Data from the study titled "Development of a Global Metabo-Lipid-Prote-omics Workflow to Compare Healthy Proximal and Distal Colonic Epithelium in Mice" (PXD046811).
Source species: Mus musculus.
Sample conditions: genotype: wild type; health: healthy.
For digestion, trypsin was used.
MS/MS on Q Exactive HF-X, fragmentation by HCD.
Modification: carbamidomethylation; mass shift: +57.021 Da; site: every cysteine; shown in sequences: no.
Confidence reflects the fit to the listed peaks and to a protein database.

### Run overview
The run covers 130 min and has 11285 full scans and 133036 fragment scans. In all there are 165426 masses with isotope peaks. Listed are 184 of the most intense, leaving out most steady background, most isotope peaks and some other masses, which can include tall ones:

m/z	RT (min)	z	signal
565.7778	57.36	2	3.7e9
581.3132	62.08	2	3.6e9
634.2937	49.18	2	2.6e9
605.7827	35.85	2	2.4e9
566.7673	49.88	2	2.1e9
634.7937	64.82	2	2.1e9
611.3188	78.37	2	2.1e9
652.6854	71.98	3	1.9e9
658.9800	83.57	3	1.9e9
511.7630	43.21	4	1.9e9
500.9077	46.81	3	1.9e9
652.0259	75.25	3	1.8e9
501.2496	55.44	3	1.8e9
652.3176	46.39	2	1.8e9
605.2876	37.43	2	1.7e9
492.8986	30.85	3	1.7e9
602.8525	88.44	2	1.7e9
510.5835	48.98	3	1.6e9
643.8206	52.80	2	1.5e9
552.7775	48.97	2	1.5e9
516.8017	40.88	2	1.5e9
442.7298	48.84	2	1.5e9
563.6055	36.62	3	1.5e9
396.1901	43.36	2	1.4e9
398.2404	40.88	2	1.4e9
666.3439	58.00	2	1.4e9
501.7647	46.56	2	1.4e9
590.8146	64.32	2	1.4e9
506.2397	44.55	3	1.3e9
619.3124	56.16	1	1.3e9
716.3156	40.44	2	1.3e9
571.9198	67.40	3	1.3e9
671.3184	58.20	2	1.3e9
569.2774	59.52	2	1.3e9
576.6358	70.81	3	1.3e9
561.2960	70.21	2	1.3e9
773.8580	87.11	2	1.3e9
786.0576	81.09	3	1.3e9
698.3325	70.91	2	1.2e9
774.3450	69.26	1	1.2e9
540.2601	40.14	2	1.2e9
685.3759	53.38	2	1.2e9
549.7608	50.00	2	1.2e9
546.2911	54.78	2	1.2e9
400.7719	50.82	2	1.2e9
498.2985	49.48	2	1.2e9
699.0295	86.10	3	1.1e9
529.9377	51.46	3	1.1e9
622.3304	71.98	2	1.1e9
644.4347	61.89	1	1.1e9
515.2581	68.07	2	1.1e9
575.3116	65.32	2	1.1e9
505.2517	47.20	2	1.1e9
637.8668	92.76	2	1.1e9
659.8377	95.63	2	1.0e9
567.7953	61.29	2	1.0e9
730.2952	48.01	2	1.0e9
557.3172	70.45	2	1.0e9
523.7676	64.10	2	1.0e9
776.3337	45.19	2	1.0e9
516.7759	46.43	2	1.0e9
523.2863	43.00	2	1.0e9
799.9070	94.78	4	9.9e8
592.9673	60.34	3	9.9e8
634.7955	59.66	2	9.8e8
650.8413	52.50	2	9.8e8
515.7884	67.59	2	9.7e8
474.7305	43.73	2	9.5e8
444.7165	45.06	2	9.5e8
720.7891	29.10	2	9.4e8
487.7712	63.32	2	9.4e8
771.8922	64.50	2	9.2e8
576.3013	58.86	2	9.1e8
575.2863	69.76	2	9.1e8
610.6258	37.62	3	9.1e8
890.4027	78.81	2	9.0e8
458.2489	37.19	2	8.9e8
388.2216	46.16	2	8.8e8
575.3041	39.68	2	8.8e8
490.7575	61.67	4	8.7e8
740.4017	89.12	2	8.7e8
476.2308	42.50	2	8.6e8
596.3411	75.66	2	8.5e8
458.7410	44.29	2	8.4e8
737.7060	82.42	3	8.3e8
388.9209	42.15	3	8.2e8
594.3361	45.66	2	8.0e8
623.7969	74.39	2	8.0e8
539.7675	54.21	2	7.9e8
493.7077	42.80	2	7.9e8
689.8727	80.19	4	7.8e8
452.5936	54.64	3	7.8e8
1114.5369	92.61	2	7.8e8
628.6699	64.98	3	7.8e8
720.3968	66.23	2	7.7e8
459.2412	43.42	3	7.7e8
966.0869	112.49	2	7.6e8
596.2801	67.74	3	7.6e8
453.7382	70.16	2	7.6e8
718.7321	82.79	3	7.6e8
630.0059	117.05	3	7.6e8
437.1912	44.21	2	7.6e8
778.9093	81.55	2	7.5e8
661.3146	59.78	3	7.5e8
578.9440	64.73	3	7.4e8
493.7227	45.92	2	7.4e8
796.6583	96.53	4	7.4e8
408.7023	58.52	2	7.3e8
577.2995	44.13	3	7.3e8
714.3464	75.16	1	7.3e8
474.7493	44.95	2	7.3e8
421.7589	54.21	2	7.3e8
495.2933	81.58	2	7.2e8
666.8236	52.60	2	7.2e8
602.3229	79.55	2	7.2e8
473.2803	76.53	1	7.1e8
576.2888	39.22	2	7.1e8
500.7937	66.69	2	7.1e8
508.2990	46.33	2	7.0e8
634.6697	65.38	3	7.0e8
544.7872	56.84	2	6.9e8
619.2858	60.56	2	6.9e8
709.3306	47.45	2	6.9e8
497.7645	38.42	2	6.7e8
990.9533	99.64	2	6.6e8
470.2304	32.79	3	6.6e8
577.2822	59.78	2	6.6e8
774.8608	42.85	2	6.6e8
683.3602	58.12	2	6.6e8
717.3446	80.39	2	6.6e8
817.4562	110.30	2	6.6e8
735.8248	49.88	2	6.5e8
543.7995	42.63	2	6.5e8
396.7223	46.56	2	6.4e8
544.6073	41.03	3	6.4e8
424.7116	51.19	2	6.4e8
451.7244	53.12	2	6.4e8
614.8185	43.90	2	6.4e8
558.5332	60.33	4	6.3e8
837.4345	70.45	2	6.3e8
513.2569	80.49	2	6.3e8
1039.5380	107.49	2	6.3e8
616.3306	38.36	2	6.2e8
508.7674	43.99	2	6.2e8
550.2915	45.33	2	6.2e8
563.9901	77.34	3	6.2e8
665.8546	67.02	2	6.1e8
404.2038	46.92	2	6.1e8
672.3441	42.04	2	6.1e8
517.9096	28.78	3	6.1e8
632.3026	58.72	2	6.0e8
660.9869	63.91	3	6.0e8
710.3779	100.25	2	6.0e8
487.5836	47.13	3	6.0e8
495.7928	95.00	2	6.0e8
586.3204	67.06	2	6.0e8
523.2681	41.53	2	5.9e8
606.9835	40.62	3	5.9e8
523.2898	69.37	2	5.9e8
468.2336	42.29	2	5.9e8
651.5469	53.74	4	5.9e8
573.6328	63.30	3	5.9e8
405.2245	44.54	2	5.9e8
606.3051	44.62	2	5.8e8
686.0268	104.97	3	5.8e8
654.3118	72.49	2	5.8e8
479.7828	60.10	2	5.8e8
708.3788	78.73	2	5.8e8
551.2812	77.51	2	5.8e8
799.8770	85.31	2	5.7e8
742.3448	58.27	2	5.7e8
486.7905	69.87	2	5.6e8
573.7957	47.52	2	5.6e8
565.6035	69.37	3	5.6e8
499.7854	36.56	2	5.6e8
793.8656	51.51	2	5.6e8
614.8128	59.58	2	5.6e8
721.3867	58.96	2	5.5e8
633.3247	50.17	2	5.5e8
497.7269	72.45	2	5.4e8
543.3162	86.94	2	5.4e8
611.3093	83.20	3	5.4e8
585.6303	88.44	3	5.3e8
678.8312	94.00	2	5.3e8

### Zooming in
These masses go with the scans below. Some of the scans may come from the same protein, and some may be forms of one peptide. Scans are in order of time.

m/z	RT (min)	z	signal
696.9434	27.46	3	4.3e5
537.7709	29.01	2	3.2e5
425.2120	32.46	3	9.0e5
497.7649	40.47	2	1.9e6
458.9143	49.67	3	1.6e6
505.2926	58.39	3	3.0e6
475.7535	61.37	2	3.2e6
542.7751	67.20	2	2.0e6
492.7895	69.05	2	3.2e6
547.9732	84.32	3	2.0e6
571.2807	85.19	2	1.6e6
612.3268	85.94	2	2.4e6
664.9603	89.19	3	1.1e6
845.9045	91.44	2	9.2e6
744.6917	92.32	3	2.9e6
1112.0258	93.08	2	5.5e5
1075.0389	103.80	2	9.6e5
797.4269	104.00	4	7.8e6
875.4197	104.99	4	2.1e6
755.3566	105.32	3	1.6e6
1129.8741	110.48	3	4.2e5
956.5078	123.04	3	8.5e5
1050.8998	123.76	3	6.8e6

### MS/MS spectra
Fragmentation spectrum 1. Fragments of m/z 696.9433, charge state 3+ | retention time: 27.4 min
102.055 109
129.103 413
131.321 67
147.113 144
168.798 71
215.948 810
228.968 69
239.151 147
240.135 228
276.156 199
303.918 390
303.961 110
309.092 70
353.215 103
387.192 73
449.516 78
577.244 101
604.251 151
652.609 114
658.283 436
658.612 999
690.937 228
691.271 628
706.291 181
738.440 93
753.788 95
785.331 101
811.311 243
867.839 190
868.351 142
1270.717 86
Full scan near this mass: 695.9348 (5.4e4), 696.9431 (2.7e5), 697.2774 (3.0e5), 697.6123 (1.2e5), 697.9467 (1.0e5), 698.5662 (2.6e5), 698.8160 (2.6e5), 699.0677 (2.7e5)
Putative IDs: not identified

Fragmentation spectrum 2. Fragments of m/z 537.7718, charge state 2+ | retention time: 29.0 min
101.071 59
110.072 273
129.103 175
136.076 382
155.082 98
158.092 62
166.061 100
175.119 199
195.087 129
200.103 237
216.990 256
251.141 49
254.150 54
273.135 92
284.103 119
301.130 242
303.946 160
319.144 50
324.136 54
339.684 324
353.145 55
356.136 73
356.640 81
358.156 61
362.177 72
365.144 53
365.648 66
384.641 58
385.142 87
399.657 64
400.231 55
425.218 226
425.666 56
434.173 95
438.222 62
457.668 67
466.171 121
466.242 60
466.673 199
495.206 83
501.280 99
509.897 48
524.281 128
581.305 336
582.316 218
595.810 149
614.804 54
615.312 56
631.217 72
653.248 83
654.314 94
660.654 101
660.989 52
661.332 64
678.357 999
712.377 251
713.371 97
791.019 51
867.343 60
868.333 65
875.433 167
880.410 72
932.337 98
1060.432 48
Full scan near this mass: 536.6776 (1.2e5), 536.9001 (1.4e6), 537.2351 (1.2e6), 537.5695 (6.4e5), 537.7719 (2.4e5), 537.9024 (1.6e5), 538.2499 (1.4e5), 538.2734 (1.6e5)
Putative IDs: {"AQYPSQPQR": "high"}
Peak assignments: [(101.071, "immonium Q"), (136.076, "immonium Y"), (158.092, "y(1)-NH3"), (175.119, "y(1)"), (200.103, "b(2)"), (400.231, "y(3)"), (438.222, "y(7) 2+"), (615.312, "y(5)"), (712.377, "y(6)"), (875.433, "y(7)")]

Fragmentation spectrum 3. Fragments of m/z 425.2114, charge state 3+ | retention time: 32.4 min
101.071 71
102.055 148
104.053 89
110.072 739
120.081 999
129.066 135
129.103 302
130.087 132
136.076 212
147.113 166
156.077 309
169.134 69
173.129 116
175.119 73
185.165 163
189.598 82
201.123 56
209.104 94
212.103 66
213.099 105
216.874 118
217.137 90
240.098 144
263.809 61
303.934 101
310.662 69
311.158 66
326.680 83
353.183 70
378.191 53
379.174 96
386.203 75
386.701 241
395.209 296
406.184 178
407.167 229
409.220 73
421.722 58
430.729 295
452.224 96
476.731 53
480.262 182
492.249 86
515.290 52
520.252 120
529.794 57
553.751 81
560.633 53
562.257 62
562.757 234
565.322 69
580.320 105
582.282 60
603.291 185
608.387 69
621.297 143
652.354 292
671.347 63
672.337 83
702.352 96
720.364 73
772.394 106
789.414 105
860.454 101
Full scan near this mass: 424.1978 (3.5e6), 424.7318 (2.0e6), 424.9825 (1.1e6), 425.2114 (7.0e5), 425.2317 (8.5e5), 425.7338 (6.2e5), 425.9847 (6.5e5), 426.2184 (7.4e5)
Putative IDs: {"EQLMTSHNVSK": "fairly high"}
Peak assignments: [(101.071, "immonium Q"), (102.055, "a(1)"), (104.053, "immonium M"), (110.072, "immonium H"), (129.103, "y(1)-H2O"), (130.087, "y(1)-NH3"), (147.113, "y(1)"), (240.098, "b(2)-H2O"), (353.183, "b(3)-H2O"), (378.191, "y(7)-NH3 2+"), (386.701, "y(7) 2+"), (452.224, "y(8) 2+"), (671.347, "y(6)"), (772.394, "y(7)")]

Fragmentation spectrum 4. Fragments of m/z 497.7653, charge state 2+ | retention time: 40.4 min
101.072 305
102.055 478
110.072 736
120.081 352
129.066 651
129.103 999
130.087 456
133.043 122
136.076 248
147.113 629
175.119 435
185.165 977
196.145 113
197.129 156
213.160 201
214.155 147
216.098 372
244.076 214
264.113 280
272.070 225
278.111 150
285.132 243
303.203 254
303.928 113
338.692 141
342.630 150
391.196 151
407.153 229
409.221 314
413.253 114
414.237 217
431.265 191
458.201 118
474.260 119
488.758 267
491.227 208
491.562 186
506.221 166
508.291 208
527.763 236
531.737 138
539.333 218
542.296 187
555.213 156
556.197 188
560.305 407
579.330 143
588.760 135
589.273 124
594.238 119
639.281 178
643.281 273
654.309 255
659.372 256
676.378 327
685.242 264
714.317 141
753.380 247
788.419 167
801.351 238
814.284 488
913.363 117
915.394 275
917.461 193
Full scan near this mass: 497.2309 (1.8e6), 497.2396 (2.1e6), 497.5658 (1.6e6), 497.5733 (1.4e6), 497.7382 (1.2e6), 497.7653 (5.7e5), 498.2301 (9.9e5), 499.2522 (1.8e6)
Putative IDs: {"QIVSEYAGK": "fairly high"}
Peak assignments: [(101.072, "a(1)"), (102.055, "immonium E"), (129.103, "y(1)-H2O"), (130.087, "y(1)-NH3"), (136.076, "immonium Y"), (147.113, "y(1)"), (214.155, "a(2)"), (488.758, "prec-H2O 2+"), (654.309, "y(6)"), (753.380, "y(7)")]
Probably mixed in: VITNFNSAHDTDR, 3+, precursor 497.24. Ions: y(1) 175.119, b(2) 213.160, y(3) 391.196, y(4) 506.221, y(5) 643.281, y(6) 714.317, y(7) 801.351, y(8) 915.394

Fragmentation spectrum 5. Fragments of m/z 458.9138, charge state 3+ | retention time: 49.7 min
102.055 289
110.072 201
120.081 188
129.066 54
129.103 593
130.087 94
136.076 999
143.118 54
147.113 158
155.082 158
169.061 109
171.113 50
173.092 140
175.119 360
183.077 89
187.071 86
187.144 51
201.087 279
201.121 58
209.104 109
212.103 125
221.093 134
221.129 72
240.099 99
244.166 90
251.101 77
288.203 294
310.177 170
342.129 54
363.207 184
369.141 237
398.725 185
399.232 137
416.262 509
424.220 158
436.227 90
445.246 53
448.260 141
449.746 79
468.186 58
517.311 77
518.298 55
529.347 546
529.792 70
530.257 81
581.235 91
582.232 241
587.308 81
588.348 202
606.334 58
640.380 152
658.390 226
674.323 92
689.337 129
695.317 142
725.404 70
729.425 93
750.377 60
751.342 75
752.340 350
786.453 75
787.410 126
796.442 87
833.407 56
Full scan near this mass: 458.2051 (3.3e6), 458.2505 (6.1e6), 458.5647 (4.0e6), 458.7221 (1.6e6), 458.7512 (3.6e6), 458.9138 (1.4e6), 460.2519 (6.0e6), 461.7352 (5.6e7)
Putative IDs: {"KTFMALNHGLDK": "low"}
Peak assignments: [(110.072, "immonium H"), (120.081, "immonium F"), (129.103, "y(1)-H2O"), (130.087, "y(1)-NH3"), (147.113, "y(1)"), (398.725, "y(7) 2+"), (796.442, "y(7)")]
Probably mixed in: EGAELQLR, 2+, precursor 458.25. Ions: y(1) 175.119, b(2) 187.071, y(2) 288.203, y(3) 416.262, y(4) 529.347, y(5) 658.390, y(6) 729.425

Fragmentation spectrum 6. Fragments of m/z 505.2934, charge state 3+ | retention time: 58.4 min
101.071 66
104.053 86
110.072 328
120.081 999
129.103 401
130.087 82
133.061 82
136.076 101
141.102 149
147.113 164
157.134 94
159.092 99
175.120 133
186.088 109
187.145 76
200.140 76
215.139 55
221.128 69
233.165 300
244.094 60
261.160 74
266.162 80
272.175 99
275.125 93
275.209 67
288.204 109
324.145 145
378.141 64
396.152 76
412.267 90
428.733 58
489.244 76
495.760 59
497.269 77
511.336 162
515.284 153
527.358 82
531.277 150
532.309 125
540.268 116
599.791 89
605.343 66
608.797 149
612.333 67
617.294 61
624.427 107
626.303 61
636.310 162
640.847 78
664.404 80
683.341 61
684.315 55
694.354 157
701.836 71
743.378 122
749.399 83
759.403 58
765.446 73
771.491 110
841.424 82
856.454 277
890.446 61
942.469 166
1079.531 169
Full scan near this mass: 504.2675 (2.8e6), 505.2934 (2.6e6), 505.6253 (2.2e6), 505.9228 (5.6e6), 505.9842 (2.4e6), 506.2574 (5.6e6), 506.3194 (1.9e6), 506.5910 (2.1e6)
Putative IDs: {"DGTKIPMFIVHKK": "high"}
Peak assignments: [(104.053, "immonium M"), (110.072, "immonium H"), (120.081, "immonium F"), (129.103, "y(1)-H2O"), (130.087, "y(1)-NH3"), (147.113, "y(1)"), (275.209, "y(2)"), (412.267, "y(3)"), (497.269, "b(5)-H2O"), (511.336, "y(4)"), (515.284, "b(5)"), (612.333, "b(6)"), (743.378, "b(7)"), (771.491, "y(6)"), (890.446, "b(8)")]

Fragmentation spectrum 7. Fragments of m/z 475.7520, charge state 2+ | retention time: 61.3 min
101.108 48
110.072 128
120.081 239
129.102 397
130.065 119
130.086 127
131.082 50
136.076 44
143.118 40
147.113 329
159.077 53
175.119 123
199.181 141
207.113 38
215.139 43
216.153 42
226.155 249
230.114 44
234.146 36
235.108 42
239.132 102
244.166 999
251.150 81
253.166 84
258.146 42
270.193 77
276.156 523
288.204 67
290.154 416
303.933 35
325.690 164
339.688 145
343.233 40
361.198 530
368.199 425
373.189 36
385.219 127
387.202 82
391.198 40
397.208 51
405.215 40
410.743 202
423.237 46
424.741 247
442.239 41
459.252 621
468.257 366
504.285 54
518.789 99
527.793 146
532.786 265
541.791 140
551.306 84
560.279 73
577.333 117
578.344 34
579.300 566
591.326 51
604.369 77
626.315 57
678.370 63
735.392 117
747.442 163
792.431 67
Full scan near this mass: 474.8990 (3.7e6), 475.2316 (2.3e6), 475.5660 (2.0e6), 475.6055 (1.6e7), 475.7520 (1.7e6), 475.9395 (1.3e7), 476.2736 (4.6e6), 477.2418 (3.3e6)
Putative IDs: {"ASGMSSLLGK": "fairly high"}
Peak assignments: [(101.108, "immonium K"), (129.102, "y(1)-H2O"), (130.086, "y(1)-NH3"), (131.082, "a(2)"), (147.113, "y(1)"), (159.077, "b(2)"), (604.369, "y(6)"), (792.431, "y(8)")]

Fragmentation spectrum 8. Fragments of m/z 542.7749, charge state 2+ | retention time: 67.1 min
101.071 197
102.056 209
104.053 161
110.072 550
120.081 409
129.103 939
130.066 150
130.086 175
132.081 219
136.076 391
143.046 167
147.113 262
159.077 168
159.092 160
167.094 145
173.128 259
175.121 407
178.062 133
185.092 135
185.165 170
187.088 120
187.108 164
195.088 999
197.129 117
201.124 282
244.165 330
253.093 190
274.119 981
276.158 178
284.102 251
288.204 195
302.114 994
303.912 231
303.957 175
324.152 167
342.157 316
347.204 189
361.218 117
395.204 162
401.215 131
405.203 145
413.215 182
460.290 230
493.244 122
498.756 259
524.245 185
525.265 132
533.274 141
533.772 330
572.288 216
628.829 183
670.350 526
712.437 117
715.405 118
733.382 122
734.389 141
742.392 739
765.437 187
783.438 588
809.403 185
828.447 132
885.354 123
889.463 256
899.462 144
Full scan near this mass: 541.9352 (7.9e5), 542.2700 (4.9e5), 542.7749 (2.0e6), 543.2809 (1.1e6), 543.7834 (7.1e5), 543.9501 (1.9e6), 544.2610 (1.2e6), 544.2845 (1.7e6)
Putative IDs: {"DWIKEHTGV": "fairly high"}
Peak assignments: [(102.056, "immonium E"), (110.072, "immonium H"), (159.092, "immonium W"), (274.119, "a(2)"), (276.158, "y(3)"), (284.102, "b(2)-H2O"), (302.114, "b(2)"), (395.204, "y(4)-H2O"), (405.203, "b(6) 2+"), (413.215, "y(4)"), (524.245, "y(5)-H2O"), (533.772, "prec-H2O 2+"), (670.350, "y(6)"), (765.437, "y(7)-H2O"), (783.438, "y(7)"), (809.403, "b(6)")]

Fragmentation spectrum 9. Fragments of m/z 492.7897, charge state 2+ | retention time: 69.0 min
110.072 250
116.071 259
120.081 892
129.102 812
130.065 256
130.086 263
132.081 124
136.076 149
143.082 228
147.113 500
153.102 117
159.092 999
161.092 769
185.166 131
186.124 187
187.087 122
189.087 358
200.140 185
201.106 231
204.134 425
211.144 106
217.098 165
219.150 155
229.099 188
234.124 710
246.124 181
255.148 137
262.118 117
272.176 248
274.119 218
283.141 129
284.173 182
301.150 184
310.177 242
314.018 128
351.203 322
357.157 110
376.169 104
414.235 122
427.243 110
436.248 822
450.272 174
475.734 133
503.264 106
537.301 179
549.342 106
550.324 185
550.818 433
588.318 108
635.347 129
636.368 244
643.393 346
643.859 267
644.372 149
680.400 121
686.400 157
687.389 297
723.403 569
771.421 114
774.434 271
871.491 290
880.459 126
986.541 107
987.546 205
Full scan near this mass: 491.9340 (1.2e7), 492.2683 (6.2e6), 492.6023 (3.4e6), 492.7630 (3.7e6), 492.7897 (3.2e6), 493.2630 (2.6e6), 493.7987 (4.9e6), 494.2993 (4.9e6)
Putative IDs: {"IPMFIVHK": "high"}
Peak assignments: [(110.072, "immonium H"), (120.081, "immonium F"), (129.102, "y(1)-H2O"), (130.086, "y(1)-NH3"), (147.113, "y(1)"), (211.144, "b(2)"), (284.173, "y(2)"), (376.169, "int. PMF"), (436.248, "y(7) 2+"), (588.318, "int. PMFIV"), (643.393, "y(5)"), (774.434, "y(6)"), (871.491, "y(7)")]
Probably mixed in: TSWLDGKHVVFGK, 3+, precursor 491.93. Ions: b(2) 189.087, y(2) 204.134, y(3) 351.203, y(4) 450.272, y(5) 549.342, y(6) 686.400, y(9) 986.541

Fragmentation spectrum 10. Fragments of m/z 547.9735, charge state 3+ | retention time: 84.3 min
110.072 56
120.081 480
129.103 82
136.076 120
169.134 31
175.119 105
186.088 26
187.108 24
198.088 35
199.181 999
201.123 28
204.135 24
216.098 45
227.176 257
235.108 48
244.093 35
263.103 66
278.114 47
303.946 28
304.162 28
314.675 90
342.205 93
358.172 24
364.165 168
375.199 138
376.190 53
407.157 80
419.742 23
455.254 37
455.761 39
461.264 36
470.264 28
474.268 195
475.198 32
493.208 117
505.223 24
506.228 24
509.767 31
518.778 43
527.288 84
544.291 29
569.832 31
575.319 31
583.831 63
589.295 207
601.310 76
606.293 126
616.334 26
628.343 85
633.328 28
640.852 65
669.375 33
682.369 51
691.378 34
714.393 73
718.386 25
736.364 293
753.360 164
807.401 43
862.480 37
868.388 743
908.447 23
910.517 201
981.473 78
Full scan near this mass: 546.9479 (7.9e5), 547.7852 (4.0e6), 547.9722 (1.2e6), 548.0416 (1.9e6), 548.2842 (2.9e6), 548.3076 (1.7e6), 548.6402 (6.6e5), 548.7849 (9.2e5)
Putative IDs: {"LLYNEVPVLGPYHK": "fairly high"}
Peak assignments: [(110.072, "immonium H"), (129.103, "y(1)-H2O"), (136.076, "immonium Y"), (199.181, "a(2)"), (227.176, "b(2)"), (407.157, "int. YNE"), (455.761, "y(8) 2+"), (506.228, "int. YNEV"), (544.291, "y(4)"), (601.310, "y(5)"), (633.328, "b(5)"), (714.393, "y(6)"), (910.517, "y(8)")]
Probably mixed in: LRKDDPLTNLNTAFDVAER, 4+, precursor 547.79. Ions: y(1) 175.119, y(2) 304.162, y(3) 375.199, y(4) 474.268, y(5) 589.295, b(5) 628.343, y(6) 736.364, y(7) 807.401, y(8) 908.447

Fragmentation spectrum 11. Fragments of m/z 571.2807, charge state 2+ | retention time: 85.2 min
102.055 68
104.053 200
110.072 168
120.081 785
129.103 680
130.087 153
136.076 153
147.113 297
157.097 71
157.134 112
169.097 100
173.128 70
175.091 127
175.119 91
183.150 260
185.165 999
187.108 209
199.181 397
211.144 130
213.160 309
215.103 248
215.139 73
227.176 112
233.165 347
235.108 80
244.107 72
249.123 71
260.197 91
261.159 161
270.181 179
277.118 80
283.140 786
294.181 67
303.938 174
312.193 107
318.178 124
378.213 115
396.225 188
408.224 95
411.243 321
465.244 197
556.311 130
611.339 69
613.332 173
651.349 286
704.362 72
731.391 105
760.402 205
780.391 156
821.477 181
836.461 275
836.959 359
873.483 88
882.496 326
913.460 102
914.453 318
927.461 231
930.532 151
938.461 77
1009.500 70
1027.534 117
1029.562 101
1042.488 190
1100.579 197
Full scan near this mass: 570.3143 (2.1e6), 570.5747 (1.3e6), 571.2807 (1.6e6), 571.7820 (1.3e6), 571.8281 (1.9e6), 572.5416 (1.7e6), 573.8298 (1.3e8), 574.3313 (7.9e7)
Putative IDs: {"VDFESVFGNK": "high"}
Peak assignments: [(102.055, "immonium E"), (120.081, "immonium F"), (129.103, "y(1)-H2O"), (130.087, "y(1)-NH3"), (147.113, "y(1)"), (187.108, "a(2)"), (215.103, "b(2)"), (261.159, "y(2)"), (318.178, "y(3)"), (465.244, "y(4)"), (651.349, "y(6)"), (780.391, "y(7)"), (927.461, "y(8)"), (1042.488, "y(9)")]

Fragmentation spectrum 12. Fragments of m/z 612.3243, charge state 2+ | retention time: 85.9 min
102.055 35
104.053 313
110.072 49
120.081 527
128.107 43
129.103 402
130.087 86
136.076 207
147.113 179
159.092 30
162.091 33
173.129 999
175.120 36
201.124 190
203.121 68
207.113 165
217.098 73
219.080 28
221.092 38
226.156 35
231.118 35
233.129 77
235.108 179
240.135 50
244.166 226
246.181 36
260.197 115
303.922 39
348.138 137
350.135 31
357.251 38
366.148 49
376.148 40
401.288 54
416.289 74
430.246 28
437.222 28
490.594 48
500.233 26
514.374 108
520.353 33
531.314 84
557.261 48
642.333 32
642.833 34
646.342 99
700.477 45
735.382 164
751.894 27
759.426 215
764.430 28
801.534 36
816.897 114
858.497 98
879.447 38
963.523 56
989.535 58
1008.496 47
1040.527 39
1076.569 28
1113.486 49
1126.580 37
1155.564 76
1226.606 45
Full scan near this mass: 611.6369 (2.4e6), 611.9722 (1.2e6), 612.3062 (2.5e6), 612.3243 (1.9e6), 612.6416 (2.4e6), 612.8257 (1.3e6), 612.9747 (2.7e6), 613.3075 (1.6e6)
Putative IDs: {"FSMVIDN[Deamidated]GIVK": "high"}
Peak assignments: [(104.053, "immonium M"), (120.081, "immonium F"), (129.103, "y(1)-H2O"), (130.087, "y(1)-NH3"), (147.113, "y(1)"), (207.113, "a(2)"), (217.098, "b(2)-H2O"), (235.108, "b(2)"), (246.181, "y(2)"), (348.138, "b(3)-H2O"), (366.148, "b(3)"), (416.289, "y(4)"), (531.314, "y(5)"), (646.342, "y(6)"), (759.426, "y(7)"), (858.497, "y(8)"), (989.535, "y(9)"), (1076.569, "y(10)")]

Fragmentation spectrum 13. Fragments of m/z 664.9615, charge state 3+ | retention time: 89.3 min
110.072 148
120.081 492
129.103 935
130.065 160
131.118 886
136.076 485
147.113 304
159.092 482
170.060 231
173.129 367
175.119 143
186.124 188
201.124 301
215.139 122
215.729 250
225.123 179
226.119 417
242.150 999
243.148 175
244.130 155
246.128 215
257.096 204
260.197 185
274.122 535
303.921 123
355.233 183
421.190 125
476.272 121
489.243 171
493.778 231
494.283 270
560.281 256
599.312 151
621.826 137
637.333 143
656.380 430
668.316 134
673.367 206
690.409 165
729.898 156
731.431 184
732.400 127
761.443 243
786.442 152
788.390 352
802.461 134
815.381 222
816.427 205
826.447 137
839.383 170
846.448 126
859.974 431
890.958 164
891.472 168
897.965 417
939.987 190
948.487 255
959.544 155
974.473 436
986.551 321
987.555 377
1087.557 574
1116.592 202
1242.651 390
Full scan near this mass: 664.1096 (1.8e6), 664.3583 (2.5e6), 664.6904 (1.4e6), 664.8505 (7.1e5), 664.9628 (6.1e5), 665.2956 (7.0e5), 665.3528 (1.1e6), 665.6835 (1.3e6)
Putative IDs: {"WENCMTIDKFSWGYR": "fairly high"}
Peak assignments: [(120.081, "immonium F"), (136.076, "immonium Y"), (159.092, "immonium W"), (175.119, "y(1)"), (668.316, "y(5)"), (815.381, "y(6)"), (839.383, "y(13) 2+")]

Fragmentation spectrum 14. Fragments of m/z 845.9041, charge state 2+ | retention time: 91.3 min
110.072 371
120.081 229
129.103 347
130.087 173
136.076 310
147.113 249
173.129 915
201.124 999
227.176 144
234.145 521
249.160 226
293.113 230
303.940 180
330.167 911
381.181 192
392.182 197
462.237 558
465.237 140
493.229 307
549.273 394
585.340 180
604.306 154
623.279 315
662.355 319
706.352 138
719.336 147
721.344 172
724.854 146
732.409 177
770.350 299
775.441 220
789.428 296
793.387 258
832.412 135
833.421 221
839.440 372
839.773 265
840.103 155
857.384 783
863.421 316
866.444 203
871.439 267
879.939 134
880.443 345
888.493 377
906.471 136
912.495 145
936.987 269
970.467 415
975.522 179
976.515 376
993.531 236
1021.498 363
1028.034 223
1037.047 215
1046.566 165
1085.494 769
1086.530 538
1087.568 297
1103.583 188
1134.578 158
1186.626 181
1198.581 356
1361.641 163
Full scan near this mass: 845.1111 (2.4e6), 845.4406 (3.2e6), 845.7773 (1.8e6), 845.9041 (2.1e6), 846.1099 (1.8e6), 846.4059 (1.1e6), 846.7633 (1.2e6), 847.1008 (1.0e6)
Putative IDs: {"SLEYLDLSFNQM[Oxidation]SK": "high"}
Peak assignments: [(120.081, "immonium F"), (129.103, "y(1)-H2O"), (130.087, "y(1)-NH3"), (136.076, "immonium Y"), (147.113, "y(1)"), (173.129, "a(2)"), (201.124, "b(2)"), (234.145, "y(2)"), (293.113, "int. EY"), (330.167, "b(3)"), (381.181, "y(3)"), (392.182, "int. YLD"), (462.237, "int. LSFN"), (465.237, "a(4)"), (493.229, "b(4)"), (623.279, "y(5)"), (706.352, "y(6)-CH4SO"), (721.344, "b(6)"), (770.350, "y(6)"), (793.387, "y(13)-H2O 2+"), (857.384, "y(7)"), (906.471, "y(8)-CH4SO"), (970.467, "y(8)"), (1021.498, "y(9)-CH4SO"), (1085.494, "y(9)"), (1134.578, "y(10)-CH4SO"), (1198.581, "y(10)"), (1361.641, "y(11)")]

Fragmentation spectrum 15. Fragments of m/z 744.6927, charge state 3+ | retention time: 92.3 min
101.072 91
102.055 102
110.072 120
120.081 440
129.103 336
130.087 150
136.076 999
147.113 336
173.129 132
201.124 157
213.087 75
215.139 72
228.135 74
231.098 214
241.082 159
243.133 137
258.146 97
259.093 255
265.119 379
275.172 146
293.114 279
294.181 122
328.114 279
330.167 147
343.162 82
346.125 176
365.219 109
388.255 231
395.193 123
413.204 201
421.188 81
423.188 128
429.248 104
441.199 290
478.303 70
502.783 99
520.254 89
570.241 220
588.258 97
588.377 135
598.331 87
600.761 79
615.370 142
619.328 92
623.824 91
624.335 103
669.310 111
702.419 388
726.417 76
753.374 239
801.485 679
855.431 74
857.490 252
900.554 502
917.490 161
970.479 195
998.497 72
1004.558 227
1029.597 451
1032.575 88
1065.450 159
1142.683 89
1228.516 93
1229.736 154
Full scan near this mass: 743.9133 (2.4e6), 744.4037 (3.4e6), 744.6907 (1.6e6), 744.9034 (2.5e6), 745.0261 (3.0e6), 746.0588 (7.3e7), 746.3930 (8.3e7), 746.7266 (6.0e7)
Putative IDs: {"YETEKNN[Deamidated]GAGYFLEHLAFK": "medium", "YETEKN[Deamidated]NGAGYFLEHLAFK": "very low"}
The site of the modification is ambiguous.
Peak assignments, assuming the first: [(102.055, "immonium E"), (110.072, "immonium H"), (120.081, "immonium F"), (129.103, "y(1)-H2O"), (130.087, "y(1)-NH3"), (136.076, "immonium Y"), (147.113, "y(1)"), (265.119, "a(2)"), (293.114, "b(2)"), (294.181, "y(2)"), (365.219, "y(3)"), (429.248, "y(7) 2+"), (478.303, "y(4)"), (502.783, "y(8) 2+"), (598.331, "y(5)-NH3"), (855.431, "y(15) 2+"), (857.490, "y(7)"), (970.479, "y(17) 2+"), (1004.558, "y(8)"), (1065.450, "b(10)"), (1228.516, "b(11)")]

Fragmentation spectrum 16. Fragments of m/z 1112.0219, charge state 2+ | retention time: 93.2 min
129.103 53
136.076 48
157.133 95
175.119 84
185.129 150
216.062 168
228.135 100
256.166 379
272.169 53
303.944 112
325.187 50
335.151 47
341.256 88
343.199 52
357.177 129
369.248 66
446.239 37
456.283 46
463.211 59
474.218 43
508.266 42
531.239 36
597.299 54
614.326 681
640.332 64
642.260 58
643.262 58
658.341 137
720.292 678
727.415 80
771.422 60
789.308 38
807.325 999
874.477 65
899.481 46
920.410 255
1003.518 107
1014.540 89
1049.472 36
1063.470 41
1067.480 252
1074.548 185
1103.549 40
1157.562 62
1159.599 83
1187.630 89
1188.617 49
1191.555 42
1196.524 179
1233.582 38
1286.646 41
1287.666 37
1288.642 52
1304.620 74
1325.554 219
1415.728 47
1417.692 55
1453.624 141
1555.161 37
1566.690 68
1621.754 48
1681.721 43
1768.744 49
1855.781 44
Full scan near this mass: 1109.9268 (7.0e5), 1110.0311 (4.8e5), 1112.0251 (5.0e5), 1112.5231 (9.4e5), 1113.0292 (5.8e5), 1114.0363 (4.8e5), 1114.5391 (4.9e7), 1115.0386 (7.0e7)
Putative IDs: {"LENMNGFEEGVEFLPANNAK": "high"}
Peak assignments: [(129.103, "y(1)-H2O"), (357.177, "b(3)"), (446.239, "y(4)"), (597.299, "y(6)-NH3"), (614.326, "y(6)"), (642.260, "b(6)-NH3"), (727.415, "y(7)"), (789.308, "b(7)-NH3"), (874.477, "y(8)"), (1003.518, "y(9)"), (1159.599, "y(11)"), (1288.642, "y(12)"), (1417.692, "y(13)"), (1621.754, "y(15)")]

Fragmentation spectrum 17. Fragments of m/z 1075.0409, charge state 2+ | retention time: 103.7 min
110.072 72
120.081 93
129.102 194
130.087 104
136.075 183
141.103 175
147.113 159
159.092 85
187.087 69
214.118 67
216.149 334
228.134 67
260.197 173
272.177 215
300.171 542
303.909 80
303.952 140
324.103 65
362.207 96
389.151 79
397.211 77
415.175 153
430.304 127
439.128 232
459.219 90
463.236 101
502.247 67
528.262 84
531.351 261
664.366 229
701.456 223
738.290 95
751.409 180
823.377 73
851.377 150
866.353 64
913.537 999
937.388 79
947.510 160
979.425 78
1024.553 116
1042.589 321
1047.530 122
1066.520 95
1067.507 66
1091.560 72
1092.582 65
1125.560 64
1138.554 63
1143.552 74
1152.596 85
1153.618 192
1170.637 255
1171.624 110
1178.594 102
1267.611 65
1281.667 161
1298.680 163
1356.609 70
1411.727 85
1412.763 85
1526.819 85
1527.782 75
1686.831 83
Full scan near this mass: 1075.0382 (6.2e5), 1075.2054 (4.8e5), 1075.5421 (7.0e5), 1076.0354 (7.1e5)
Putative IDs: {"LWYCDLQQEPN[Deamidated]GITGILK": "high"}
Peak assignments: [(129.102, "y(1)-H2O"), (130.087, "y(1)-NH3"), (136.075, "immonium Y"), (147.113, "y(1)"), (159.092, "immonium W"), (260.197, "y(2)"), (272.177, "a(2)"), (300.171, "b(2)"), (324.103, "int. YC"), (389.151, "int. CDL"), (430.304, "y(4)"), (439.128, "int. YCD"), (463.236, "b(3)"), (531.351, "y(5)"), (701.456, "y(7)"), (738.290, "b(5)"), (823.377, "a(6)"), (851.377, "b(6)"), (913.537, "y(9)"), (979.425, "b(7)"), (1042.589, "y(10)"), (1066.520, "prec-NH3 2+"), (1153.618, "y(11)-NH3"), (1170.637, "y(11)"), (1281.667, "y(12)-NH3"), (1298.680, "y(12)"), (1526.819, "y(14)"), (1686.831, "y(15)")]

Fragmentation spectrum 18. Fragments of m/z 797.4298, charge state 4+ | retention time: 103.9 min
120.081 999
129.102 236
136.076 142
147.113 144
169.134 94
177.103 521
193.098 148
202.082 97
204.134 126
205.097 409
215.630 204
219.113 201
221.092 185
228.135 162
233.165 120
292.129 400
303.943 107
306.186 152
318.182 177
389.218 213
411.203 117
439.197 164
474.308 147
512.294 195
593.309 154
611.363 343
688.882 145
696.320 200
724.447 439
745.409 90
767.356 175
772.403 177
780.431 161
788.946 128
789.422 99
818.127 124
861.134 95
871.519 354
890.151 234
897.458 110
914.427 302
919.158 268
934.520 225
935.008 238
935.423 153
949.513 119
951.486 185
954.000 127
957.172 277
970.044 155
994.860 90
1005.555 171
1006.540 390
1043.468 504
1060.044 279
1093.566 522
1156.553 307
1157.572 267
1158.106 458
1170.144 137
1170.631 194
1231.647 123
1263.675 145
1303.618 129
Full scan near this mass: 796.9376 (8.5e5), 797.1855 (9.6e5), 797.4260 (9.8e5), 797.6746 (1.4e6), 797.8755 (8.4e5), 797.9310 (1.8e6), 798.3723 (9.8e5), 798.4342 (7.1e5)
Putative IDs: {"GFLNSSELSELAAGPDREGSLKDQLALAIGK": "fairly high"}
Peak assignments: [(120.081, "immonium F"), (129.102, "y(1)-H2O"), (147.113, "y(1)"), (177.103, "a(2)"), (204.134, "y(2)"), (205.097, "b(2)"), (318.182, "b(3)"), (780.431, "y(23) 3+"), (818.127, "y(24) 3+"), (861.134, "y(25) 3+"), (890.151, "y(26) 3+"), (919.158, "y(27) 3+"), (934.520, "y(18) 2+"), (957.172, "y(28) 3+"), (970.044, "y(19) 2+"), (994.860, "y(29) 3+"), (1005.555, "y(20) 2+"), (1170.144, "y(23) 2+")]

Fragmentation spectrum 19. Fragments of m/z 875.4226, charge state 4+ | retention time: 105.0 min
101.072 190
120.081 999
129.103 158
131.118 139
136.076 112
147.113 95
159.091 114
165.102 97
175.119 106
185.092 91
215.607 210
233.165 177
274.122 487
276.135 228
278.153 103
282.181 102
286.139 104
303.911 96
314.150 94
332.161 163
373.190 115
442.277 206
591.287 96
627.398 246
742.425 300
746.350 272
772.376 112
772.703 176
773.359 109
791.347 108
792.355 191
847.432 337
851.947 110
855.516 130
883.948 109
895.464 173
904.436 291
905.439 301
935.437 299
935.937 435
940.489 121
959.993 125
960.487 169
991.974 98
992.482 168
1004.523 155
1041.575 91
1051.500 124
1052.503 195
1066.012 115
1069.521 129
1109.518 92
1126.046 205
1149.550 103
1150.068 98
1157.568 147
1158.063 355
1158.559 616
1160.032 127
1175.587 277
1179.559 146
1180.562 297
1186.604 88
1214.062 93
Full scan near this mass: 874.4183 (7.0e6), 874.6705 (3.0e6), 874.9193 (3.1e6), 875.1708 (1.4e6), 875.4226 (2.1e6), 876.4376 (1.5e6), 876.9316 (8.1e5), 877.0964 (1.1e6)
Putative IDs: none found

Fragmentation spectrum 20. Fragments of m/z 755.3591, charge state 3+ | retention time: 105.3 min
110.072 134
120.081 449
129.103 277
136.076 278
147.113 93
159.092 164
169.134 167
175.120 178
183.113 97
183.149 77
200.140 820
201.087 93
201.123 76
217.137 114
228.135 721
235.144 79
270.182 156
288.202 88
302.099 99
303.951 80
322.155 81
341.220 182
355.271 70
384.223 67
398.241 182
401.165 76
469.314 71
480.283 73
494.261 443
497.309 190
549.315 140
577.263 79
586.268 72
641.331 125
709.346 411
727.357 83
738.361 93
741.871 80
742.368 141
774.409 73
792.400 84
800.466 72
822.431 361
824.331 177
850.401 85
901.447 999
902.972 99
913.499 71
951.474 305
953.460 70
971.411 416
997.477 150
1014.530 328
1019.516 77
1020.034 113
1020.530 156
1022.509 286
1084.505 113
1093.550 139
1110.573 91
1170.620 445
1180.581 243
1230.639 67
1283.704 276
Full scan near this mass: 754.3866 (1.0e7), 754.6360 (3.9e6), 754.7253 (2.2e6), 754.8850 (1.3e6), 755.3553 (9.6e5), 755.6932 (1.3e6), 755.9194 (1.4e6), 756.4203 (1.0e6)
Putative IDs: {"KYDADSSGFISAAELCNFLR": "high"}
Peak assignments: [(120.081, "immonium F"), (136.076, "immonium Y"), (175.120, "y(1)"), (288.202, "y(2)"), (302.099, "int. DAD"), (549.315, "y(4)"), (577.263, "b(11)-H2O 2+"), (586.268, "b(11) 2+"), (709.346, "y(5)"), (822.431, "y(6)"), (951.474, "y(7)"), (971.411, "b(9)"), (1022.509, "y(8)"), (1084.505, "b(10)"), (1093.550, "y(9)"), (1180.581, "y(10)")]
Probably mixed in: NIIGVIPYFPYSK, 2+, precursor 755.92. Ions: y(1) 147.113, b(2) 228.135, b(3) 341.220, b(4) 398.241, y(4) 494.261, b(5) 497.309, y(5) 641.331, y(7) 901.447, y(8) 1014.530, y(10) 1170.620, y(11) 1283.704

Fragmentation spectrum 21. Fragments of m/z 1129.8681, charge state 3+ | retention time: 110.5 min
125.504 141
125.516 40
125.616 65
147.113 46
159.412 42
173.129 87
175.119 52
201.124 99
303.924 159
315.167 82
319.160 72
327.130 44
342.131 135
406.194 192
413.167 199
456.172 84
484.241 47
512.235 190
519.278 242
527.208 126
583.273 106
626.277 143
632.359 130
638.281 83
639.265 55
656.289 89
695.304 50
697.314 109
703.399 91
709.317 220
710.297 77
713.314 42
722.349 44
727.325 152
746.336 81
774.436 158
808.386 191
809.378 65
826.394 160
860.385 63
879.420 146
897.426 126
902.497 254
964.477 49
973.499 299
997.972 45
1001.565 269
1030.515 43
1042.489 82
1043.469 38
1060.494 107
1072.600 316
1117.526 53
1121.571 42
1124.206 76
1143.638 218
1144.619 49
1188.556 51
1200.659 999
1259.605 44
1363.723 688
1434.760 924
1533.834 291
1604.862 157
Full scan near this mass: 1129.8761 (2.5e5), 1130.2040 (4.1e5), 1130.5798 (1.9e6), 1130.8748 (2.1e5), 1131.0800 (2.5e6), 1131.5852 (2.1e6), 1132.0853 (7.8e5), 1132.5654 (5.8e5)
Putative IDs: {"TRYELQEFLQDTCVEFLENHITTQNMK": "low"}
Peak assignments: [(147.113, "y(1)"), (722.349, "y(6)"), (1124.206, "prec-NH3 3+")]

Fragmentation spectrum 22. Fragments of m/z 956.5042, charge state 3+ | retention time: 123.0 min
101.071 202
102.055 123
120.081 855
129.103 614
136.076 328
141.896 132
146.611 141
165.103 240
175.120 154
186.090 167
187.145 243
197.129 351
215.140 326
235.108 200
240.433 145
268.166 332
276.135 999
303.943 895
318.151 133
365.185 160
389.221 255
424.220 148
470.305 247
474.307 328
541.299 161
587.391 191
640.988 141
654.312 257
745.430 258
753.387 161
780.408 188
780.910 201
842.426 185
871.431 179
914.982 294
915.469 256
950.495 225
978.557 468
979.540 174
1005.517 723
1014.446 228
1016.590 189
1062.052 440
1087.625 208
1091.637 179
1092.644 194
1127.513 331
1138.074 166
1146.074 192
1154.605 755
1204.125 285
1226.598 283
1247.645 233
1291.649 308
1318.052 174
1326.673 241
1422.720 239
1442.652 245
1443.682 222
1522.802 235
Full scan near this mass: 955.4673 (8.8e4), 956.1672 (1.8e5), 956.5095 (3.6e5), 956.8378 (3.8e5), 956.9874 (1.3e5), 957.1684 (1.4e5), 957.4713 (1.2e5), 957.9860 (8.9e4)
Putative IDs: {"LTASSVGQIVGLCSEEIKQIVSEYAGK picked at isotope +1": "fairly high"}
Peak assignments: [(101.071, "immonium Q"), (102.055, "immonium E"), (129.103, "y(1)-H2O"), (136.076, "immonium Y"), (187.145, "a(2)"), (197.129, "b(2)-H2O"), (215.140, "b(2)"), (268.166, "b(3)-H2O"), (541.299, "b(6)-H2O"), (654.312, "y(6)"), (753.387, "y(7)"), (950.495, "prec-NH3 3+"), (1005.517, "y(18) 2+"), (1062.052, "y(19) 2+"), (1146.074, "y(21)-NH3 2+"), (1154.605, "y(21) 2+"), (1204.125, "y(22) 2+"), (1247.645, "y(23) 2+"), (1326.673, "y(25) 2+")]

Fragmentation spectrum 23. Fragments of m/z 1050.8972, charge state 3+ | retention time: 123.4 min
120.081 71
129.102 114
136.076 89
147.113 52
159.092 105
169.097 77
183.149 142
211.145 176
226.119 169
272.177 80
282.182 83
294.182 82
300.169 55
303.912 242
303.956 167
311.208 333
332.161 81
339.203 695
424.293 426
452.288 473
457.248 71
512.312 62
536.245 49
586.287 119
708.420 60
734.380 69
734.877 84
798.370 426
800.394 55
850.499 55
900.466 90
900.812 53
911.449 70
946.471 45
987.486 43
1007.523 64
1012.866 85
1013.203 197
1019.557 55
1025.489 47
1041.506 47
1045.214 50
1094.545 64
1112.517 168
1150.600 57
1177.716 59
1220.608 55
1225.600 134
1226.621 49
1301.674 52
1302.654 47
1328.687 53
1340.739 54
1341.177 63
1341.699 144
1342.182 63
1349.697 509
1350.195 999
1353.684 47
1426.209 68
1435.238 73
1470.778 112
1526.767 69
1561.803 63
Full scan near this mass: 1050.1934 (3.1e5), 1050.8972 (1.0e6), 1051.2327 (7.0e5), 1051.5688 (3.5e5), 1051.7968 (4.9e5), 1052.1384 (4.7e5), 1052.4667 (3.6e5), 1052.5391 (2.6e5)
Putative IDs: {"LPAGLPTSLLTLYLDN[Deamidated]NKISNIPDEYFK": "medium", "LPAGLPTSLLTLYLDNN[Deamidated]KISNIPDEYFK": "very low"}
The site of the modification is ambiguous.
Peak assignments, assuming the first: [(120.081, "immonium F"), (129.102, "y(1)-H2O"), (136.076, "immonium Y"), (147.113, "y(1)"), (169.097, "int. PA"), (183.149, "a(2)"), (211.145, "b(2)"), (226.119, "int. PAG"), (282.182, "b(3)"), (294.182, "y(2)"), (311.208, "a(4)"), (339.203, "b(4)"), (424.293, "a(5)"), (452.288, "b(5)"), (457.248, "y(3)"), (586.287, "y(4)"), (734.380, "y(12) 2+"), (734.877, "y(12) 2+ isotope"), (798.370, "y(6)"), (850.499, "b(9)"), (911.449, "y(7)"), (987.486, "y(16) 2+"), (1013.203, "y(27) 3+"), (1025.489, "y(8)"), (1045.214, "prec-NH3 3+"), (1094.545, "y(18) 2+"), (1112.517, "y(9)"), (1177.716, "b(12)"), (1225.600, "y(10)"), (1301.674, "y(22) 2+"), (1341.177, "y(23)-H2O 2+"), (1341.699, "y(23)-NH3 2+"), (1350.195, "y(23) 2+"), (1353.684, "y(11)"), (1435.238, "y(25) 2+"), (1470.778, "y(26) 2+")]

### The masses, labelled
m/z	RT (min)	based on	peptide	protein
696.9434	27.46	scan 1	unknown	-
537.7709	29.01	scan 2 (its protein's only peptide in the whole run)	AQYPSQPQR	Nr2f6 (rests on one peptide)
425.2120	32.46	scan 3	EQLMTSHNVSK	Scgn
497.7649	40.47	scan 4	QIVSEYAGK	Ccdc93
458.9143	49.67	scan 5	KTFMALNHGLDK (uncertain)	Stim1, if the peptide is right
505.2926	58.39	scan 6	DGTKIPMFIVHKK	Prep
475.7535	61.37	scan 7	ASGMSSLLGK	Cfdp1
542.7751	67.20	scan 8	DWIKEHTGV	St14
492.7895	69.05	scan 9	IPMFIVHK	Prep
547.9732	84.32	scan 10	LLYNEVPVLGPYHK	St14
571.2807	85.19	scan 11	VDFESVFGNK	Picalm
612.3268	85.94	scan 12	FSMVIDN[Deamidated]GIVK	Prdx5
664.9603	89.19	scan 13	WENCMTIDKFSWGYR	Fuca2
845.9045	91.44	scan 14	SLEYLDLSFNQM[Oxidation]SK	Lum
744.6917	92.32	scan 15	YETEKNN[Deamidated]GAGYFLEHLAFK (site uncertain)	Uqcrc1
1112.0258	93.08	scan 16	LENMNGFEEGVEFLPANNAK	St14
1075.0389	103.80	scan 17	LWYCDLQQEPN[Deamidated]GITGILK	Prep
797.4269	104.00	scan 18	GFLNSSELSELAAGPDREGSLKDQLALAIGK	Tsfm
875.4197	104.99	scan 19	unknown	-
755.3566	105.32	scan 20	KYDADSSGFISAAELCNFLR	Scgn
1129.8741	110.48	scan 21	TRYELQEFLQDTCVEFLENHITTQNMK (uncertain)	Procr, if the peptide is right
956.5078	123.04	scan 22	LTASSVGQIVGLCSEEIKQIVSEYAGK picked at isotope +1	Ccdc93
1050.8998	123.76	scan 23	LPAGLPTSLLTLYLDN[Deamidated]NKISNIPDEYFK (site uncertain)	Lum

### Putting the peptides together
- Scans 3 and 20: 2 peptides of Secretagogin (Scgn, Q91WD9). These scans cover residues 64-74 and 116-135 of its 276 residues.
- Scans 4 and 22: 2 peptides of Coiled-coil domain-containing protein 93 (Ccdc93, Q7TQK5). These scans cover residues 270-296 of its 629 residues.
- Scans 6, 9 and 17: 3 peptides of Prolyl endopeptidase (Prep, Q9QUR6). These scans cover residues 261-278 and 446-458 of its 710 residues.
- Scans 8, 10 and 16: 3 peptides of Suppressor of tumorigenicity 14 protein homolog (St14, P56677). These scans cover residues 26-45, 126-139 and 847-855 of its 855 residues.
- Scans 14 and 23: 2 peptides of Lumican (Lum, P51885). These scans cover residues 185-226 of its 338 residues.